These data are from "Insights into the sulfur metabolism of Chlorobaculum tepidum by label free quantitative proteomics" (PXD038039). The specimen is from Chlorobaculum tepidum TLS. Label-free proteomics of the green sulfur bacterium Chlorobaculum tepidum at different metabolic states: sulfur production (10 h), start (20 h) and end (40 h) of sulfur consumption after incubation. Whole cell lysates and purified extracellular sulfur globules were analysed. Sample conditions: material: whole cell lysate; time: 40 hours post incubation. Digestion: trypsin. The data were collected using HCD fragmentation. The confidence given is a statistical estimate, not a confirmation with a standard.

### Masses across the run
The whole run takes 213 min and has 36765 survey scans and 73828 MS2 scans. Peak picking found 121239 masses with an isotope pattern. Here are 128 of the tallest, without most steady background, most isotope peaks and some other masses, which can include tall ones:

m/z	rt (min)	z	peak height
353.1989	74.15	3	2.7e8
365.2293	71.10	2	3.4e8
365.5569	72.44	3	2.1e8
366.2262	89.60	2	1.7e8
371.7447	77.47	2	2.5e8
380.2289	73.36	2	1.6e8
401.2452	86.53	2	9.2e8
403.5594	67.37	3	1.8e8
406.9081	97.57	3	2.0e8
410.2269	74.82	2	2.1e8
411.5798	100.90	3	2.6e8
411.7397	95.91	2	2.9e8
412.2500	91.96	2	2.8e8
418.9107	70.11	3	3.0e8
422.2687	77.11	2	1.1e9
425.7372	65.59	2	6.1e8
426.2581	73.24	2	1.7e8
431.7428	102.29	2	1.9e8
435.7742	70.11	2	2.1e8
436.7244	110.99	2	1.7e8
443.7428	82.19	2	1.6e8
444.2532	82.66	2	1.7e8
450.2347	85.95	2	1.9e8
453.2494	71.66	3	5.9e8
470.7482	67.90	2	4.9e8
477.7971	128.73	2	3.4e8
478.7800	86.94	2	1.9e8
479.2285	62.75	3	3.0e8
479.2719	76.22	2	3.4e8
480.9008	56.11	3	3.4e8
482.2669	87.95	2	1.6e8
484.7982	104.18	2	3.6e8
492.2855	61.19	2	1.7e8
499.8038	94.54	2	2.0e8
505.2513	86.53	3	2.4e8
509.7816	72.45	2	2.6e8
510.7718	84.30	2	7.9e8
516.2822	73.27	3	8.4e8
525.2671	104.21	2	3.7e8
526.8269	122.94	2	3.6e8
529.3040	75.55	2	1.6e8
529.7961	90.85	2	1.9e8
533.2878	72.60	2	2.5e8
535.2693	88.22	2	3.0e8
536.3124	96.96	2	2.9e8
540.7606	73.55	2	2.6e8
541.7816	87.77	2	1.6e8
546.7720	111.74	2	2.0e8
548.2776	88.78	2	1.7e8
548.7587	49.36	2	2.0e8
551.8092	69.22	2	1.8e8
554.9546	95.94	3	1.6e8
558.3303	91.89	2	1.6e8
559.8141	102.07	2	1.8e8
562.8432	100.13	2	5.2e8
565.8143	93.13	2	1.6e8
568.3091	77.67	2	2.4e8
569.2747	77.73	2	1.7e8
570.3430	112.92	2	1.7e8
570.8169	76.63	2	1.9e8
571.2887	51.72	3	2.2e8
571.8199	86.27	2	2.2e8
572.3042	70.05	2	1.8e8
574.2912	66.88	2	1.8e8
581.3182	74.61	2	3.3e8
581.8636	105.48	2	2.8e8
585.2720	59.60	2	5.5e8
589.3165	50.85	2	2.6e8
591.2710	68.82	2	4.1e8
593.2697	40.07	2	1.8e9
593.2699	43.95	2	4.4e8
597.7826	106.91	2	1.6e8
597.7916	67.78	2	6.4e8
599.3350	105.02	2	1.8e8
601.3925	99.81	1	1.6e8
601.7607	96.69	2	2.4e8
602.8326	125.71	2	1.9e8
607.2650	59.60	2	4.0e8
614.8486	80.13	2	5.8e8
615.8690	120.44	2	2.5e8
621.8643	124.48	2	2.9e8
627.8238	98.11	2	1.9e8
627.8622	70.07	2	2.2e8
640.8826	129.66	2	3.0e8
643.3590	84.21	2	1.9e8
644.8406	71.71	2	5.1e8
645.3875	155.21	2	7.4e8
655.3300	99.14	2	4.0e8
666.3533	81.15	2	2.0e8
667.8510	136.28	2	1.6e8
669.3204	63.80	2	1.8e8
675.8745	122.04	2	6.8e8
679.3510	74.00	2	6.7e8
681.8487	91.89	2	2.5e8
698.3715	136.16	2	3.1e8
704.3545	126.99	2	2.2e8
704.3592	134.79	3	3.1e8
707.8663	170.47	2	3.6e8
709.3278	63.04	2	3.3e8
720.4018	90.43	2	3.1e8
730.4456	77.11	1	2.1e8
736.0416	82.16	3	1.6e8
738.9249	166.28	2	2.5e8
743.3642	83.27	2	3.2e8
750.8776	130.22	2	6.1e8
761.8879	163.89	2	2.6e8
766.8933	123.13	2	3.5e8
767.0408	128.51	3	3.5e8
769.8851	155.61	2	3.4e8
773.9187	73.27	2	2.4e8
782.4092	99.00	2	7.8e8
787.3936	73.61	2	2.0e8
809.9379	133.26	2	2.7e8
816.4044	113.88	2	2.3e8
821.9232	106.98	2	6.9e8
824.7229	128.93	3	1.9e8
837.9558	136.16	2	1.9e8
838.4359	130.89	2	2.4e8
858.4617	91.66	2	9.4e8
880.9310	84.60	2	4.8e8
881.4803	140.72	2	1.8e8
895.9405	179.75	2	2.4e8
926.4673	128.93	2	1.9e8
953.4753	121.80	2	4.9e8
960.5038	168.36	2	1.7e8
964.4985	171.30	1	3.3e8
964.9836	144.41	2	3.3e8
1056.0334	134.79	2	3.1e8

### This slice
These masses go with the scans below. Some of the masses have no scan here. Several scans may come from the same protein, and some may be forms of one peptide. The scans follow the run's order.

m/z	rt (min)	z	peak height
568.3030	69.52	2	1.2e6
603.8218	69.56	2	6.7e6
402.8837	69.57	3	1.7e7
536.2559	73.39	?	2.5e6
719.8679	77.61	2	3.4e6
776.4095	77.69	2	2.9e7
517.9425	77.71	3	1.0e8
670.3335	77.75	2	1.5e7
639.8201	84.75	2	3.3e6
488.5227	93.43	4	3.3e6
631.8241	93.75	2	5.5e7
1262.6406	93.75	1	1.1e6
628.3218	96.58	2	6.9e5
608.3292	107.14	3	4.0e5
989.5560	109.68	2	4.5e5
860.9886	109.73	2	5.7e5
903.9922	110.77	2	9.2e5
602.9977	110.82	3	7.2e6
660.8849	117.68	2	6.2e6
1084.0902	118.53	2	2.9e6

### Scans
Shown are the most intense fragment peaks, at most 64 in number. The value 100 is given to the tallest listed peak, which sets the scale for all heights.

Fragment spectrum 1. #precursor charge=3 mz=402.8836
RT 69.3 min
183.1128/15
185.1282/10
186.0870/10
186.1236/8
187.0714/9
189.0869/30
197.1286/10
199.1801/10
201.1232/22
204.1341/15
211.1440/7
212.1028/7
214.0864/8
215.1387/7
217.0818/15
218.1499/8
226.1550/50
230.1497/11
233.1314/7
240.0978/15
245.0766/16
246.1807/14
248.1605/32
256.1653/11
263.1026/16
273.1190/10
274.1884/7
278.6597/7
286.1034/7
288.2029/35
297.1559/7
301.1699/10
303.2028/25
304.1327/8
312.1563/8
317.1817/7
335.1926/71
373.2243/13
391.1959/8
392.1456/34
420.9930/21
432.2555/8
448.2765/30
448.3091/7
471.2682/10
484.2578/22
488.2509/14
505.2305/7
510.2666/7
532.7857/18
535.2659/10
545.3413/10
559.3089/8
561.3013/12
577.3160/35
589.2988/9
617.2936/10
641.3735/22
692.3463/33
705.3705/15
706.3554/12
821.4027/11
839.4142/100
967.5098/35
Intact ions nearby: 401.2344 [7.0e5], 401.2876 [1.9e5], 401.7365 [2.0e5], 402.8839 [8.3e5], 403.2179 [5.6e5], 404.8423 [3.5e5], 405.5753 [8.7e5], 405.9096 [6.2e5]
Peak assignments: 230.1497 y2-H2O; 248.1605 y2; 317.1817 y3-H2O; 335.1926 y3; 373.2243 int. PKF; 391.1959 int. KFD; 392.1456 int. FDE; 448.2765 y4; 484.2578 y8++; 488.2509 int. PKFD; 505.2305 int. FDEL; 532.7857 y9++; 559.3089 y5-H2O; 577.3160 y5; 617.2936 int. PKFDE; 692.3463 y6; 821.4027 y7-H2O; 839.4142 y7; 967.5098 y8
Top candidate: AAPKFDELSTK
Confidence in the match: near certain

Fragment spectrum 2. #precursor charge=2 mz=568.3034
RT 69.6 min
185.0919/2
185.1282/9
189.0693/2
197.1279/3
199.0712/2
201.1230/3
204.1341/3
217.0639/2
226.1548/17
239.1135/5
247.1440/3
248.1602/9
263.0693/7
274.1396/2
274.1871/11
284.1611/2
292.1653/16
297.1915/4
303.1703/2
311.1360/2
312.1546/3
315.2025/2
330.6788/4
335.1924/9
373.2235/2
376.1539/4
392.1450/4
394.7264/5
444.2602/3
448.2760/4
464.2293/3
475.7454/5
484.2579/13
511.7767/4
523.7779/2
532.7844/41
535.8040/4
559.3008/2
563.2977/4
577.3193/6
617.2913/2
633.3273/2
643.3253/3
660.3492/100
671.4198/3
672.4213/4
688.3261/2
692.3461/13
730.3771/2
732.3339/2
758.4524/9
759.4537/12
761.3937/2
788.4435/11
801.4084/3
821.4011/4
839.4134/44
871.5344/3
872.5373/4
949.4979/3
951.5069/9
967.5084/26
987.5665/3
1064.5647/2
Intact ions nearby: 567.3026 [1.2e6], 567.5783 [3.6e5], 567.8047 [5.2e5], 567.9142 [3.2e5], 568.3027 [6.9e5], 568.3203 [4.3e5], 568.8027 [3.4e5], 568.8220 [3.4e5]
Compared with scan 1, the neutral mass is about 71.04 Da lighter. Shared peaks include that scan's y3, y4, y5, y6, y7, y8, y8++ and y9++.
Peak assignments: 248.1602 y2; 297.1915 b3; 335.1924 y3; 373.2235 int. PKF; 392.1450 int. FDE; 444.2602 b4; 448.2760 y4; 475.7454 y8-NH3++; 484.2579 y8++; 523.7779 y9-H2O++; 532.7844 y9++; 559.3008 parent-H2O++; 577.3193 y5; 617.2913 int. PKFDE; 688.3261 b6; 692.3461 y6; 730.3771 int. PKFDEL; 801.4084 b7; 821.4011 y7-H2O; 839.4134 y7; 949.4979 y8-H2O; 967.5084 y8; 1064.5647 y9
Top candidate: APKFDELSTK
Confidence in the match: near certain

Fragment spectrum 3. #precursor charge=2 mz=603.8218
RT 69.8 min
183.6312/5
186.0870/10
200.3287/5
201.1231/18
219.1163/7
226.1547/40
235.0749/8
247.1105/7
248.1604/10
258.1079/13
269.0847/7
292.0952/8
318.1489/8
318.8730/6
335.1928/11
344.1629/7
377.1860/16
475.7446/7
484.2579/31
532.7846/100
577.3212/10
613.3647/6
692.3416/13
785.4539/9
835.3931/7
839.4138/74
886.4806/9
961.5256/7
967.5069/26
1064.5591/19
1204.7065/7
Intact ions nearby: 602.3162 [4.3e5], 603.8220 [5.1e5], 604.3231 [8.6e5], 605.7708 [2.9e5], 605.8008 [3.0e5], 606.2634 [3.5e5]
The same neutral mass as scan 1, in a different charge state. The peaks in common include scan 1's y2, y3, y5, y6, y7, y8, y8++ and y9++.
Peak assignments: 201.1231 int. LS; 226.1547 int. PK; 248.1604 y2; 335.1928 y3; 475.7446 y8-NH3++; 484.2579 y8++; 532.7846 y9++; 577.3212 y5; 692.3416 y6; 839.4138 y7; 967.5069 y8; 1064.5591 y9
Top candidate: AAPKFDELSTK
Confidence in the match: near certain

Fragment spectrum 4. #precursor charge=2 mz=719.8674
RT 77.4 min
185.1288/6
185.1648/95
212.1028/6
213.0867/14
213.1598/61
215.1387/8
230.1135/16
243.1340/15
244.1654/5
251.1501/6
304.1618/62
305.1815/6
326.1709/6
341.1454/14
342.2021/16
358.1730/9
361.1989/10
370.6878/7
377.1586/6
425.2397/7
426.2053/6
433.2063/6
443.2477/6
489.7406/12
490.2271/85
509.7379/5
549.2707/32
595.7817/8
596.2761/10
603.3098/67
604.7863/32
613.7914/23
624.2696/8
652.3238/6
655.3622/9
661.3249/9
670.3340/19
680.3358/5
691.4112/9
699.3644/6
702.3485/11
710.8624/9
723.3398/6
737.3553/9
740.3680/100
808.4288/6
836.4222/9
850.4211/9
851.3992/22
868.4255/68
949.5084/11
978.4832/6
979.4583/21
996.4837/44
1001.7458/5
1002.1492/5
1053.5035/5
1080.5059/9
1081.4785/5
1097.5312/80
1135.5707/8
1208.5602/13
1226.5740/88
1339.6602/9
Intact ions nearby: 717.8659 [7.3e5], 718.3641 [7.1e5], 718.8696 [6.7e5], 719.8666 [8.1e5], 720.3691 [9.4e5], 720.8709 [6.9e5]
Peak assignments: 185.1648 a2; 212.1028 int. TQ-H2O; 213.1598 b2; 215.1387 int. LE-CO; 230.1135 int. TQ; 243.1340 int. LE; 251.1501 int. HL; 304.1618 y2; 342.2021 b3; 358.1730 int. TQQ; 370.6878 y6++; 425.2397 b4-H2O; 426.2053 y7-NH3++; 433.2063 y3; 443.2477 b4; 489.7406 y8-H2O++; 490.2271 y4; 549.2707 y9++; 603.3098 y5; 604.7863 y10-H2O++; 613.7914 y10++; 661.3249 y11-H2O++; 670.3340 y11++; 699.3644 b6; 710.8624 parent-H2O++; 723.3398 y6-NH3; 740.3680 y6; 808.4288 a7; 836.4222 b7; 850.4211 y7-H2O; 851.3992 y7-NH3; 868.4255 y7; 949.5084 b8; 978.4832 y8-H2O; 979.4583 y8-NH3; 996.4837 y8; 1080.5059 y9-NH3; 1097.5312 y9; 1135.5707 b10; 1208.5602 y10-H2O; 1226.5740 y10; 1339.6602 y11
Top candidate: VLETQQHLGEER
Confidence in the match: near certain

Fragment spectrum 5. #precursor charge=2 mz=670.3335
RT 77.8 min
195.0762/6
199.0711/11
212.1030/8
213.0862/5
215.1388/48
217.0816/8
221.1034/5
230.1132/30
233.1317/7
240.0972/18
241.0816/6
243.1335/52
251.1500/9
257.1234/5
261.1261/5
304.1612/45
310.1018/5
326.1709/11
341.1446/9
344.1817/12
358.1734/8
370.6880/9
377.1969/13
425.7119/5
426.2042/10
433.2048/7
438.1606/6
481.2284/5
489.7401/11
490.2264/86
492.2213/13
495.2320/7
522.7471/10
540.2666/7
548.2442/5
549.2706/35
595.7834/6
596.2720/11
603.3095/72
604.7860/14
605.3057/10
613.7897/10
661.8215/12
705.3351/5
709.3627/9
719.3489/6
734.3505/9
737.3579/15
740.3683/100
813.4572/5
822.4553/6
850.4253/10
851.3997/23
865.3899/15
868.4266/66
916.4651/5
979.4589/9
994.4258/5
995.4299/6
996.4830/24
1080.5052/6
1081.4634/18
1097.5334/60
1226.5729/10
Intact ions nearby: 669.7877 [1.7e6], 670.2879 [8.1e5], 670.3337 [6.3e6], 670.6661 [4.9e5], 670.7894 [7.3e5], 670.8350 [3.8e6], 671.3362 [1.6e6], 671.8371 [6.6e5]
Against scan 4, this peptide measures about 99.07 Da lighter. Shared peaks include that scan's y6, y6++, y7, y8, y9, y9++, y10 and y10++. Shifted by that mass: that scan's b3 to 243.1335 (b2 here), b4 to 344.1817 (b3 here), b7 to 737.3579 (b6 here).
Peak assignments: 212.1030 int. TQ-H2O; 215.1388 a2; 230.1132 int. TQ; 243.1335 b2; 251.1500 int. HL; 257.1234 int. QQ; 304.1612 y2; 326.1709 b3-H2O; 344.1817 b3; 358.1734 int. TQQ; 370.6880 y6++; 425.7119 y7-H2O++; 426.2042 y7-NH3++; 433.2048 y3; 489.7401 y8-H2O++; 490.2264 y4; 495.2320 int. TQQH; 540.2666 y9-H2O++; 549.2706 y9++; 603.3095 y5; 604.7860 y10-H2O++; 613.7897 y10++; 661.8215 parent-NH3++; 709.3627 a6; 719.3489 b6-H2O; 737.3579 b6; 740.3683 y6; 851.3997 y7-NH3; 868.4266 y7; 979.4589 y8-NH3; 996.4830 y8; 1080.5052 y9-NH3; 1097.5334 y9; 1226.5729 y10
Top candidate: LETQQHLGEER
Confidence in the match: near certain

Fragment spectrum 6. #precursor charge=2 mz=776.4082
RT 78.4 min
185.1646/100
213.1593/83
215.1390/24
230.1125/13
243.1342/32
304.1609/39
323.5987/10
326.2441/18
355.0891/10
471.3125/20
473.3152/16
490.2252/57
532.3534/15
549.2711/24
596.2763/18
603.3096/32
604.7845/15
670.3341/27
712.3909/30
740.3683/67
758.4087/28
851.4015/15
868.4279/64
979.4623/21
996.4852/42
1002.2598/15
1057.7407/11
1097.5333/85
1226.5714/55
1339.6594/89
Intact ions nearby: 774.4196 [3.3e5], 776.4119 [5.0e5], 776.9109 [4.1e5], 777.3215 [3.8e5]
Against scan 4, this peptide measures about 113.08 Da heavier. Shared peaks include that scan's y6, y7, y8, y9, y9++, y10, y11 and y11++. Shifted by that mass: scan 4's b2 to 326.2441 (b3 here).
Peak assignments: 185.1646 a2; 213.1593 b2; 215.1390 int. LE-CO; 230.1125 int. TQ; 243.1342 int. LE; 304.1609 y2; 326.2441 b3; 490.2252 y4; 549.2711 y9++; 603.3096 y5; 604.7845 y10-H2O++; 670.3341 y11++; 740.3683 y6; 851.4015 y7-NH3; 868.4279 y7; 979.4623 y8-NH3; 996.4852 y8; 1097.5333 y9; 1226.5714 y10; 1339.6594 y11
Top candidate: LVLETQQHLGEER
Confidence in the match: near certain

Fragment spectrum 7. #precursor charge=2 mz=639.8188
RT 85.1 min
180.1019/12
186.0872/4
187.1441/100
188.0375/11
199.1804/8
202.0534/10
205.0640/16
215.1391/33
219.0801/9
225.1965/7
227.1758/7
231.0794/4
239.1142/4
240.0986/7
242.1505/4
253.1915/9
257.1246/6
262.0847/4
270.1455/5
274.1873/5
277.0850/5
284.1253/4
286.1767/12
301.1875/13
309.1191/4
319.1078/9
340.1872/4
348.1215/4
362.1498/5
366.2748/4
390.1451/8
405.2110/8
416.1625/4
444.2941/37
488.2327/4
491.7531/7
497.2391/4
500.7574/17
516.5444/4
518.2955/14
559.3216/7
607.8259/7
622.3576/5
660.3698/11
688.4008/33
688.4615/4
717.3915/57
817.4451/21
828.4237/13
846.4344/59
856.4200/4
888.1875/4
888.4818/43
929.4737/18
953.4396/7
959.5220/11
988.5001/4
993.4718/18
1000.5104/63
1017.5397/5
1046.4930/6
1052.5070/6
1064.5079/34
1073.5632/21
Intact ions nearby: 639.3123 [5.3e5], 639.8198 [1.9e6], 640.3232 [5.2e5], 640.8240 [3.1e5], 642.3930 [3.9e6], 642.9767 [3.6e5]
Peak assignments: 187.1441 a2; 215.1391 b2; 219.0801 int. AM(ox); 274.1873 y2; 277.0850 int. M(ox)E; 286.1767 b3; 348.1215 int. AM(ox)E; 444.2941 y4; 488.2327 y9-H2O++; 497.2391 y9++; 559.3216 y5; 607.8259 parent-CH4SO++; 660.3698 y6; 717.3915 y7; 828.4237 y8-H2O; 846.4344 y8; 929.4737 y9-CH4SO; 993.4718 y9; 1000.5104 y10-CH4SO; 1046.4930 y10-H2O; 1064.5079 y10
Top candidate: TIAM(ox)EGTDGLVR
Confidence in the match: near certain
Apparently also in the isolation window: GM(ox)NAAEGILTER, 2+, precursor 639.31. Ions: 205.0640 b2; 319.1078 b3; 390.1451 b4; 405.2110 y3; 518.2955 y4; 688.4008 y6; 817.4451 y7; 888.4818 y8; 959.5220 y9; 1073.5632 y10

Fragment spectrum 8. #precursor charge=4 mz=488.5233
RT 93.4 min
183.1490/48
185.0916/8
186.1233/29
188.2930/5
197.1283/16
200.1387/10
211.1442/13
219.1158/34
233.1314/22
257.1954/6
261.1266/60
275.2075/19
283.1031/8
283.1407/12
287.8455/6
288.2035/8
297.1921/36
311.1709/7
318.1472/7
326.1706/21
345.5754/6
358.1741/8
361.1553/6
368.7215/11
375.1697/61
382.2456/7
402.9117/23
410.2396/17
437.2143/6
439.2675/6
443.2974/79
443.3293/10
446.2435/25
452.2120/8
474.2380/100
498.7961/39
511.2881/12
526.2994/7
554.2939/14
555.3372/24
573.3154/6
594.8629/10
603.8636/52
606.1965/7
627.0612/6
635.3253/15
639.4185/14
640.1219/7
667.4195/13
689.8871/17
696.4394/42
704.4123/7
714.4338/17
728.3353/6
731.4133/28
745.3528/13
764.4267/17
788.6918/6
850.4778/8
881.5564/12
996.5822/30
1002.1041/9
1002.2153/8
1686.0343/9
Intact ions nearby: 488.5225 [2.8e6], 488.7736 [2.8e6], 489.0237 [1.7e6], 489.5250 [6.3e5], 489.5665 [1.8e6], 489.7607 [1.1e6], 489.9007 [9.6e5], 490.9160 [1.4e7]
Peak assignments: 183.1490 int. PI-CO; 186.1233 int. GK; 197.1283 b2-CH4SO; 200.1387 int. AK; 211.1442 int. PI; 233.1314 a2; 257.1954 y2-H2O; 261.1266 b2; 275.2075 y2; 297.1921 int. PAK; 311.1709 b3-CH4SO; 326.1706 int. DPI; 358.1741 int. DGKG; 375.1697 b3; 382.2456 int. KGPV; 402.9117 y12+++; 410.2396 b4-CH4SO; 443.2974 y4; 446.2435 a4; 474.2380 b4; 498.7961 y10++; 511.2881 int. PIDGK; 555.3372 y11++; 594.8629 y12-H2O++; 603.8636 y12++; 639.4185 y6; 689.8871 y14++; 696.4394 y7; 745.3528 b7; 881.5564 y9; 996.5822 y10
Top candidate: M(ox)LNVVGDPIDGKGPVPAKK
Confidence in the match: near certain

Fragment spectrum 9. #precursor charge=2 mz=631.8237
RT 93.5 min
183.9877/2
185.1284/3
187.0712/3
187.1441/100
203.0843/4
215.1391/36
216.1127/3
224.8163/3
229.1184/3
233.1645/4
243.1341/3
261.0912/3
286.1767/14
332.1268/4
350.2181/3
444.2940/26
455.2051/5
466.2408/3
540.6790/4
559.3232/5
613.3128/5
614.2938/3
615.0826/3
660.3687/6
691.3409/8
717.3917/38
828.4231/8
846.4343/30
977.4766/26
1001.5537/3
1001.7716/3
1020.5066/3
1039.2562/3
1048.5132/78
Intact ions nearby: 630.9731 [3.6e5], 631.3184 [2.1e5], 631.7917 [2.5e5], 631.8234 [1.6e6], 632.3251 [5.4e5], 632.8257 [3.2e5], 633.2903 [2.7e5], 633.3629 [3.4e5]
Against scan 7, the neutral mass is about 15.99 Da lighter. The peaks in common include that scan's b2, b3, y4, y5, y6, y7 and y8. Shifted by that mass: that scan's y9 to 977.4766, y10 to 1048.5132.
Peak assignments: 185.1284 int. IA; 187.0712 int. EG; 187.1441 a2; 203.0843 int. AM; 215.1391 b2; 261.0912 int. ME; 286.1767 b3; 332.1268 int. AME; 444.2940 y4; 559.3232 y5; 660.3687 y6; 717.3917 y7; 828.4231 y8-H2O; 846.4343 y8; 977.4766 y9; 1048.5132 y10
Top candidate: TIAMEGTDGLVR
Confidence in the match: near certain

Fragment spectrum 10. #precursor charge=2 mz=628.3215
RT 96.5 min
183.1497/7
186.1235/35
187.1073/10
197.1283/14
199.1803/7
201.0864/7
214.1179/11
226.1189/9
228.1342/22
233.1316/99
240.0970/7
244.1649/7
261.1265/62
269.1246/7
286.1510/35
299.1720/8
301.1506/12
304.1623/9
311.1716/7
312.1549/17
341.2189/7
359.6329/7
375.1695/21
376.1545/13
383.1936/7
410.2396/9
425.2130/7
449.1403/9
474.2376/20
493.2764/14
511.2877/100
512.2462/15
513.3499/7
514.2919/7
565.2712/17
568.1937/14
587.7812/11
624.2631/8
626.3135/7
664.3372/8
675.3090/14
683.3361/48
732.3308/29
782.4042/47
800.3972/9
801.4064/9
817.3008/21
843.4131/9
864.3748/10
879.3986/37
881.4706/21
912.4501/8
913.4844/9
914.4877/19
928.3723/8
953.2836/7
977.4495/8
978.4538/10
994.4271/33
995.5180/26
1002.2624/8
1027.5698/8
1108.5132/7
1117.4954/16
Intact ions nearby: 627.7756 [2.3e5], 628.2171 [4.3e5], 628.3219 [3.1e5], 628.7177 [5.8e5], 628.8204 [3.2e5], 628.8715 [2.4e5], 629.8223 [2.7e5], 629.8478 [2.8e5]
Compared with scan 8, this peptide measures about 695.44 Da lighter. Recurring here: that scan's b2, b3 and b4. Shifted by that mass: scan 8's y10 to 301.1506 (y3 here).
Peak assignments: 186.1235 y2-H2O; 187.1073 y2-NH3; 197.1283 b2-CH4SO; 214.1179 int. NV; 228.1342 int. LN; 233.1316 a2; 261.1265 b2; 301.1506 y3; 311.1716 b3-CH4SO; 375.1695 b3; 383.1936 y8-NH3++; 410.2396 b4-CH4SO; 474.2376 b4; 493.2764 y5-H2O; 511.2877 y5; 626.3135 y6; 683.3361 y7; 782.4042 y8; 881.4706 y9; 995.5180 y10
Top candidate: M(ox)LNVVGDPID(-h2o)GK
Confidence in the match: likely

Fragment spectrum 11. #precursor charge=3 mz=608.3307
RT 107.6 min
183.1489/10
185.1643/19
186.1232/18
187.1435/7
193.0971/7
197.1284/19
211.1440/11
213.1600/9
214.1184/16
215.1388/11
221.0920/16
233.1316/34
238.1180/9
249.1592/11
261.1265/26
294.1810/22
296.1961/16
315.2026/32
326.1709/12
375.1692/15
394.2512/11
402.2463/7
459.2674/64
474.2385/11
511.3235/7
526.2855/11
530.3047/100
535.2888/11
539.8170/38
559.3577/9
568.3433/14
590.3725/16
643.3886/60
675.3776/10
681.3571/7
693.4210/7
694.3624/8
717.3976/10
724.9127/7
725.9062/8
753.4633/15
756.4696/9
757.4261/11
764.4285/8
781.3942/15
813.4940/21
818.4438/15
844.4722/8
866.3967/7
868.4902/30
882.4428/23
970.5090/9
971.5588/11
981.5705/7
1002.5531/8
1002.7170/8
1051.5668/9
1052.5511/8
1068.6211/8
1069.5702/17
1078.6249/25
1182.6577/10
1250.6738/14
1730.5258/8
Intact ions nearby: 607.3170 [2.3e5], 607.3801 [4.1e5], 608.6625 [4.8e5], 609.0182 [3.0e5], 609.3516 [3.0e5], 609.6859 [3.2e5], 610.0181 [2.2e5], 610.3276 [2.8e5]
Compared with scan 8, the neutral mass is about 128.09 Da lighter. Recurring here: that scan's b2, b3 and b4. Shifted by that mass: scan 8's y4 to 315.2026 (y3 here), y6 to 511.3235 (y5 here), y7 to 568.3433 (y6 here), y9 to 753.4633 (y8 here), y10 to 868.4902 (y9 here).
Peak assignments: 197.1284 b2-CH4SO; 233.1316 a2; 261.1265 b2; 294.1810 int. PVP; 315.2026 y3; 326.1709 int. DPI; 375.1692 b3; 474.2385 b4; 511.3235 y5; 539.8170 y11++; 568.3433 y6; 675.3776 y14++; 681.3571 b7-CH4SO; 724.9127 y15++; 753.4633 y8; 868.4902 y9; 981.5705 y10; 1078.6249 y11; 1250.6738 y13
Top candidate: M(ox)LNVVGDPIDGKGPVPAK
Confidence in the match: near certain
Apparently also in the isolation window: VLM(ox)KPATPGTGLIAGGAVR, 3+, precursor 609.02. Ions: 213.1600 b2; 402.2463 y4; 459.2674 y5; 530.3047 y6; 643.3886 y7; 756.4696 y8; 757.4261 b7; 813.4940 y9; 971.5588 y11; 1068.6211 y12; 1069.5702 b11; 1182.6577 b12

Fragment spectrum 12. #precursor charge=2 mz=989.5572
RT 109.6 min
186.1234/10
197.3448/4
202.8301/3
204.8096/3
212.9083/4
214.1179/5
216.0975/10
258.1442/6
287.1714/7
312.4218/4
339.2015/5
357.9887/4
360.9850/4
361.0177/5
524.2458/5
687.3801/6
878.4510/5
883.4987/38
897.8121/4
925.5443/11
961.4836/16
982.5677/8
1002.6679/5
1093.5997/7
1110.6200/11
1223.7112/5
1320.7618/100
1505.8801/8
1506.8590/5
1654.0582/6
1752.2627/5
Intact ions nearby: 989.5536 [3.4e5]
Peak assignments: 186.1234 int. GK; 214.1179 int. VN; 216.0975 int. NT; 258.1442 b3; 287.1714 int. TGK; 339.2015 int. PIQ; 687.3801 y7; 883.4987 y9; 982.5677 y10; 1093.5997 y11-NH3; 1110.6200 y11; 1223.7112 y12; 1320.7618 y13; 1505.8801 y15
Top candidate: SAVNTGKPIQVPVGGEVLGR
Confidence in the match: very likely

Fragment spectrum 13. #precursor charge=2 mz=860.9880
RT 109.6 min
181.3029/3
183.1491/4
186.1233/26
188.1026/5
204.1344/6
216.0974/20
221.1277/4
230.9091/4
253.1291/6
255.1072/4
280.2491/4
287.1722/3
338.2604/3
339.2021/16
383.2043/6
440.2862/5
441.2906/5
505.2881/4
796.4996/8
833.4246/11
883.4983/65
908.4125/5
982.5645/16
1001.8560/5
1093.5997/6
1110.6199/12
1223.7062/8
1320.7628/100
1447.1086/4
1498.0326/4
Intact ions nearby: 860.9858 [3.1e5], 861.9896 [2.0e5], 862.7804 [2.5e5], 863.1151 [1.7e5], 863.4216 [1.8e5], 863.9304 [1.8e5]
Relative to scan 12, this peptide measures about 257.14 Da lighter. Shared peaks include scan 12's y9, y10, y11, y12 and y13.
Peak assignments: 186.1233 int. GK; 188.1026 a2; 216.0974 b2; 255.1072 b3-H2O; 287.1722 int. TGK; 339.2021 int. PIQ; 383.2043 b4-H2O; 883.4983 y9; 982.5645 y10; 1093.5997 y11-NH3; 1110.6199 y11; 1223.7062 y12; 1320.7628 y13
Top candidate: NTGKPIQVPVGGEVLGR
Confidence in the match: very likely

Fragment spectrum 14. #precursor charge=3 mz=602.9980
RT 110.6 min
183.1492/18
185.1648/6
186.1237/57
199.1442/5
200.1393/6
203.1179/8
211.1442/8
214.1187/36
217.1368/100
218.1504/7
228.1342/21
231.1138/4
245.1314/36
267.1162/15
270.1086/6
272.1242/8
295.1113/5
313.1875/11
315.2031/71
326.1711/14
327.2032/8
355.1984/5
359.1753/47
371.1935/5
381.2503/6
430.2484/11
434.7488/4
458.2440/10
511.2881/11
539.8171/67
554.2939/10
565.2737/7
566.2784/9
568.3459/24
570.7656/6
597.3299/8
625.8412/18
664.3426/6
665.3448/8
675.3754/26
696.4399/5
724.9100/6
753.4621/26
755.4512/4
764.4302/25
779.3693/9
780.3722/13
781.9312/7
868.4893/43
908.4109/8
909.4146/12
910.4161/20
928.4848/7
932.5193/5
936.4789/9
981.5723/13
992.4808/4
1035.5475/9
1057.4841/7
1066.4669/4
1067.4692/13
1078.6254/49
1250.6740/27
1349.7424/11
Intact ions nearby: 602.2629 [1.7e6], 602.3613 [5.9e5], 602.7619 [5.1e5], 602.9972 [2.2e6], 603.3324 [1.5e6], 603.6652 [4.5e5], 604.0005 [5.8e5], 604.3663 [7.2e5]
Against scan 11, this peptide measures about 16.00 Da lighter. Shared peaks include that scan's y8, y9, y10, y11, y11++, y13, y14++ and y15++. Shifted by that mass: that scan's b2 to 245.1314, b3 to 359.1753, b4 to 458.2440.
Peak assignments: 183.1492 int. PI-CO; 186.1237 int. GK; 199.1442 int. VV; 200.1393 y2-H2O; 211.1442 int. PI; 214.1187 int. NV; 217.1368 a2; 218.1504 y2; 228.1342 int. LN; 245.1314 b2; 270.1086 int. GDP; 272.1242 int. VGD; 313.1875 int. NVV; 315.2031 y3; 326.1711 int. DPI; 327.2032 int. LNV; 359.1753 b3; 371.1935 int. VVGD; 430.2484 a4; 434.7488 y9++; 458.2440 b4; 511.2881 int. PIDGK; 539.8171 y11++; 568.3459 y6; 597.3299 y12++; 625.8412 y13++; 675.3754 y14++; 696.4399 y7; 724.9100 y15++; 753.4621 y8; 781.9312 y16++; 868.4893 y9; 981.5723 y10; 1078.6254 y11; 1250.6740 y13; 1349.7424 y14
Top candidate: MLNVVGDPIDGKGPVPAK
Confidence in the match: near certain
Apparently also in the isolation window: M(ox)FEDVFNER, 2+, precursor 601.76. Ions: 295.1113 b2; 565.2737 y4; 664.3426 y5; 779.3693 y6; 908.4109 y7

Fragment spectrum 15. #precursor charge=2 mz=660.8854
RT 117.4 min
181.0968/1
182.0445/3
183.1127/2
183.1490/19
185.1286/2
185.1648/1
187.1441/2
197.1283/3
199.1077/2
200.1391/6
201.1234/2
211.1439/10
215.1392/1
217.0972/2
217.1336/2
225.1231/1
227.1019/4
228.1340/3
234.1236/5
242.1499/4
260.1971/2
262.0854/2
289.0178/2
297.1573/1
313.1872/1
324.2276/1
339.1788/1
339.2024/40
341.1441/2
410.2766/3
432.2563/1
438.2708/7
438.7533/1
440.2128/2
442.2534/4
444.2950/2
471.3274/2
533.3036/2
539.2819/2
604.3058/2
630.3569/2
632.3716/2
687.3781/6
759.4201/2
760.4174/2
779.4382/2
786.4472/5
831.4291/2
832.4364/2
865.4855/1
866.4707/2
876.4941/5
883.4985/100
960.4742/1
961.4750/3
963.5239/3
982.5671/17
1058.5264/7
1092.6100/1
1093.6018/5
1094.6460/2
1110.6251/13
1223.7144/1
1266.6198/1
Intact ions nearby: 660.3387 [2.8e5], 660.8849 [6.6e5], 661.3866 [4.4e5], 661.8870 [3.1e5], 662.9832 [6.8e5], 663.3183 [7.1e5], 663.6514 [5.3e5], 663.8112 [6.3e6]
Compared with scan 13, this peptide measures about 400.21 Da lighter. Shared peaks include that scan's y9, y10, y11 and y12.
Peak assignments: 183.1490 a2; 197.1283 int. VP; 200.1391 int. QV-CO; 211.1439 b2; 228.1340 int. QV; 242.1499 int. IQ; 339.2024 b3; 410.2766 a4; 438.2708 b4; 440.2128 int. PVGGE; 442.2534 y9++; 444.2950 y4; 539.2819 int. PVGGEV; 630.3569 y6; 687.3781 y7; 786.4472 y8; 865.4855 y9-H2O; 866.4707 y9-NH3; 883.4985 y9; 982.5671 y10; 1092.6100 y11-H2O; 1093.6018 y11-NH3; 1110.6251 y11; 1223.7144 y12
Top candidate: PIQVPVGGEVLGR
Confidence in the match: near certain

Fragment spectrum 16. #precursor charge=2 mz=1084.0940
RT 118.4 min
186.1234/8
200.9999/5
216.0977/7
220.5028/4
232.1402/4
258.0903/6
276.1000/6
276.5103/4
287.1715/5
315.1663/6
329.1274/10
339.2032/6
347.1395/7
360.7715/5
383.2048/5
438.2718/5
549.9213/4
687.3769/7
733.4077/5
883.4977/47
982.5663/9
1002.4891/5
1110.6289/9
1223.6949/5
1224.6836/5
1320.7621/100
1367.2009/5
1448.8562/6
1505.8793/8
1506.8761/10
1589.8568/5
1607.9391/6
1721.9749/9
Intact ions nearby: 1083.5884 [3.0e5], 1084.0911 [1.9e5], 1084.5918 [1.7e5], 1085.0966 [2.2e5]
Peak assignments: 186.1234 int. GK; 216.0977 int. NT; 232.1402 y2; 258.0903 b3-H2O; 276.1000 b3; 287.1715 int. TGK; 315.1663 int. VNT; 329.1274 b4-H2O; 339.2032 int. PIQ; 347.1395 b4; 438.2718 int. PIQV; 687.3769 y7; 883.4977 y9; 982.5663 y10; 1110.6289 y11; 1320.7621 y13; 1448.8562 y14; 1505.8793 y15; 1506.8761 y15 isotope
Top candidate: GMSAVNTGKPIQVPVGGEVLGR picked at isotope +1
Confidence in the match: near certain

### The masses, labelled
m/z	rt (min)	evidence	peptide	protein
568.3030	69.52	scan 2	APKFDELSTK	atpD2
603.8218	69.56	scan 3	AAPKFDELSTK	atpD2
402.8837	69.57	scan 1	AAPKFDELSTK	atpD2
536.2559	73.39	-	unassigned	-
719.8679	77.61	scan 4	VLETQQHLGEER	atpD2
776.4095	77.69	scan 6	LVLETQQHLGEER	atpD2
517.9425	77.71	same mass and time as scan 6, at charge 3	LVLETQQHLGEER	atpD2
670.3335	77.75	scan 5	LETQQHLGEER	atpD2
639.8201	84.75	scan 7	TIAM(ox)EGTDGLVR	atpD2
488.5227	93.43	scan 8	M(ox)LNVVGDPIDGKGPVPAKK	atpD2
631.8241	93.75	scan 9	TIAMEGTDGLVR	atpD2
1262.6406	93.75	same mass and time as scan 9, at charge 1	TIAMEGTDGLVR	atpD2
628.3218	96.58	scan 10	M(ox)LNVVGDPID(-h2o)GK (uncertain)	atpD2, if the peptide is right
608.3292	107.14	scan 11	M(ox)LNVVGDPIDGKGPVPAK	atpD2
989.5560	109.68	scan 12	SAVNTGKPIQVPVGGEVLGR	atpD2
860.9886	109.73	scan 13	NTGKPIQVPVGGEVLGR	atpD2
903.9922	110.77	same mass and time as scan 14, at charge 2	MLNVVGDPIDGKGPVPAK	atpD2
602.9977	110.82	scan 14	MLNVVGDPIDGKGPVPAK	atpD2
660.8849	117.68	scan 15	PIQVPVGGEVLGR	atpD2
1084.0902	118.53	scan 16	GMSAVNTGKPIQVPVGGEVLGR picked at isotope +1	atpD2

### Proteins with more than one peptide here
- Scans 1, 2, 3, 4, 5, 6, 7, 8, 9, 11, 12, 13, 14, 15 and 16: 12 peptides of ATP synthase subunit beta 2 (atpD2, Q8KAC9). These scans cover residues 40-52, 55-107 and 114-124 of its 462 residues. Scan 10 may belong here too.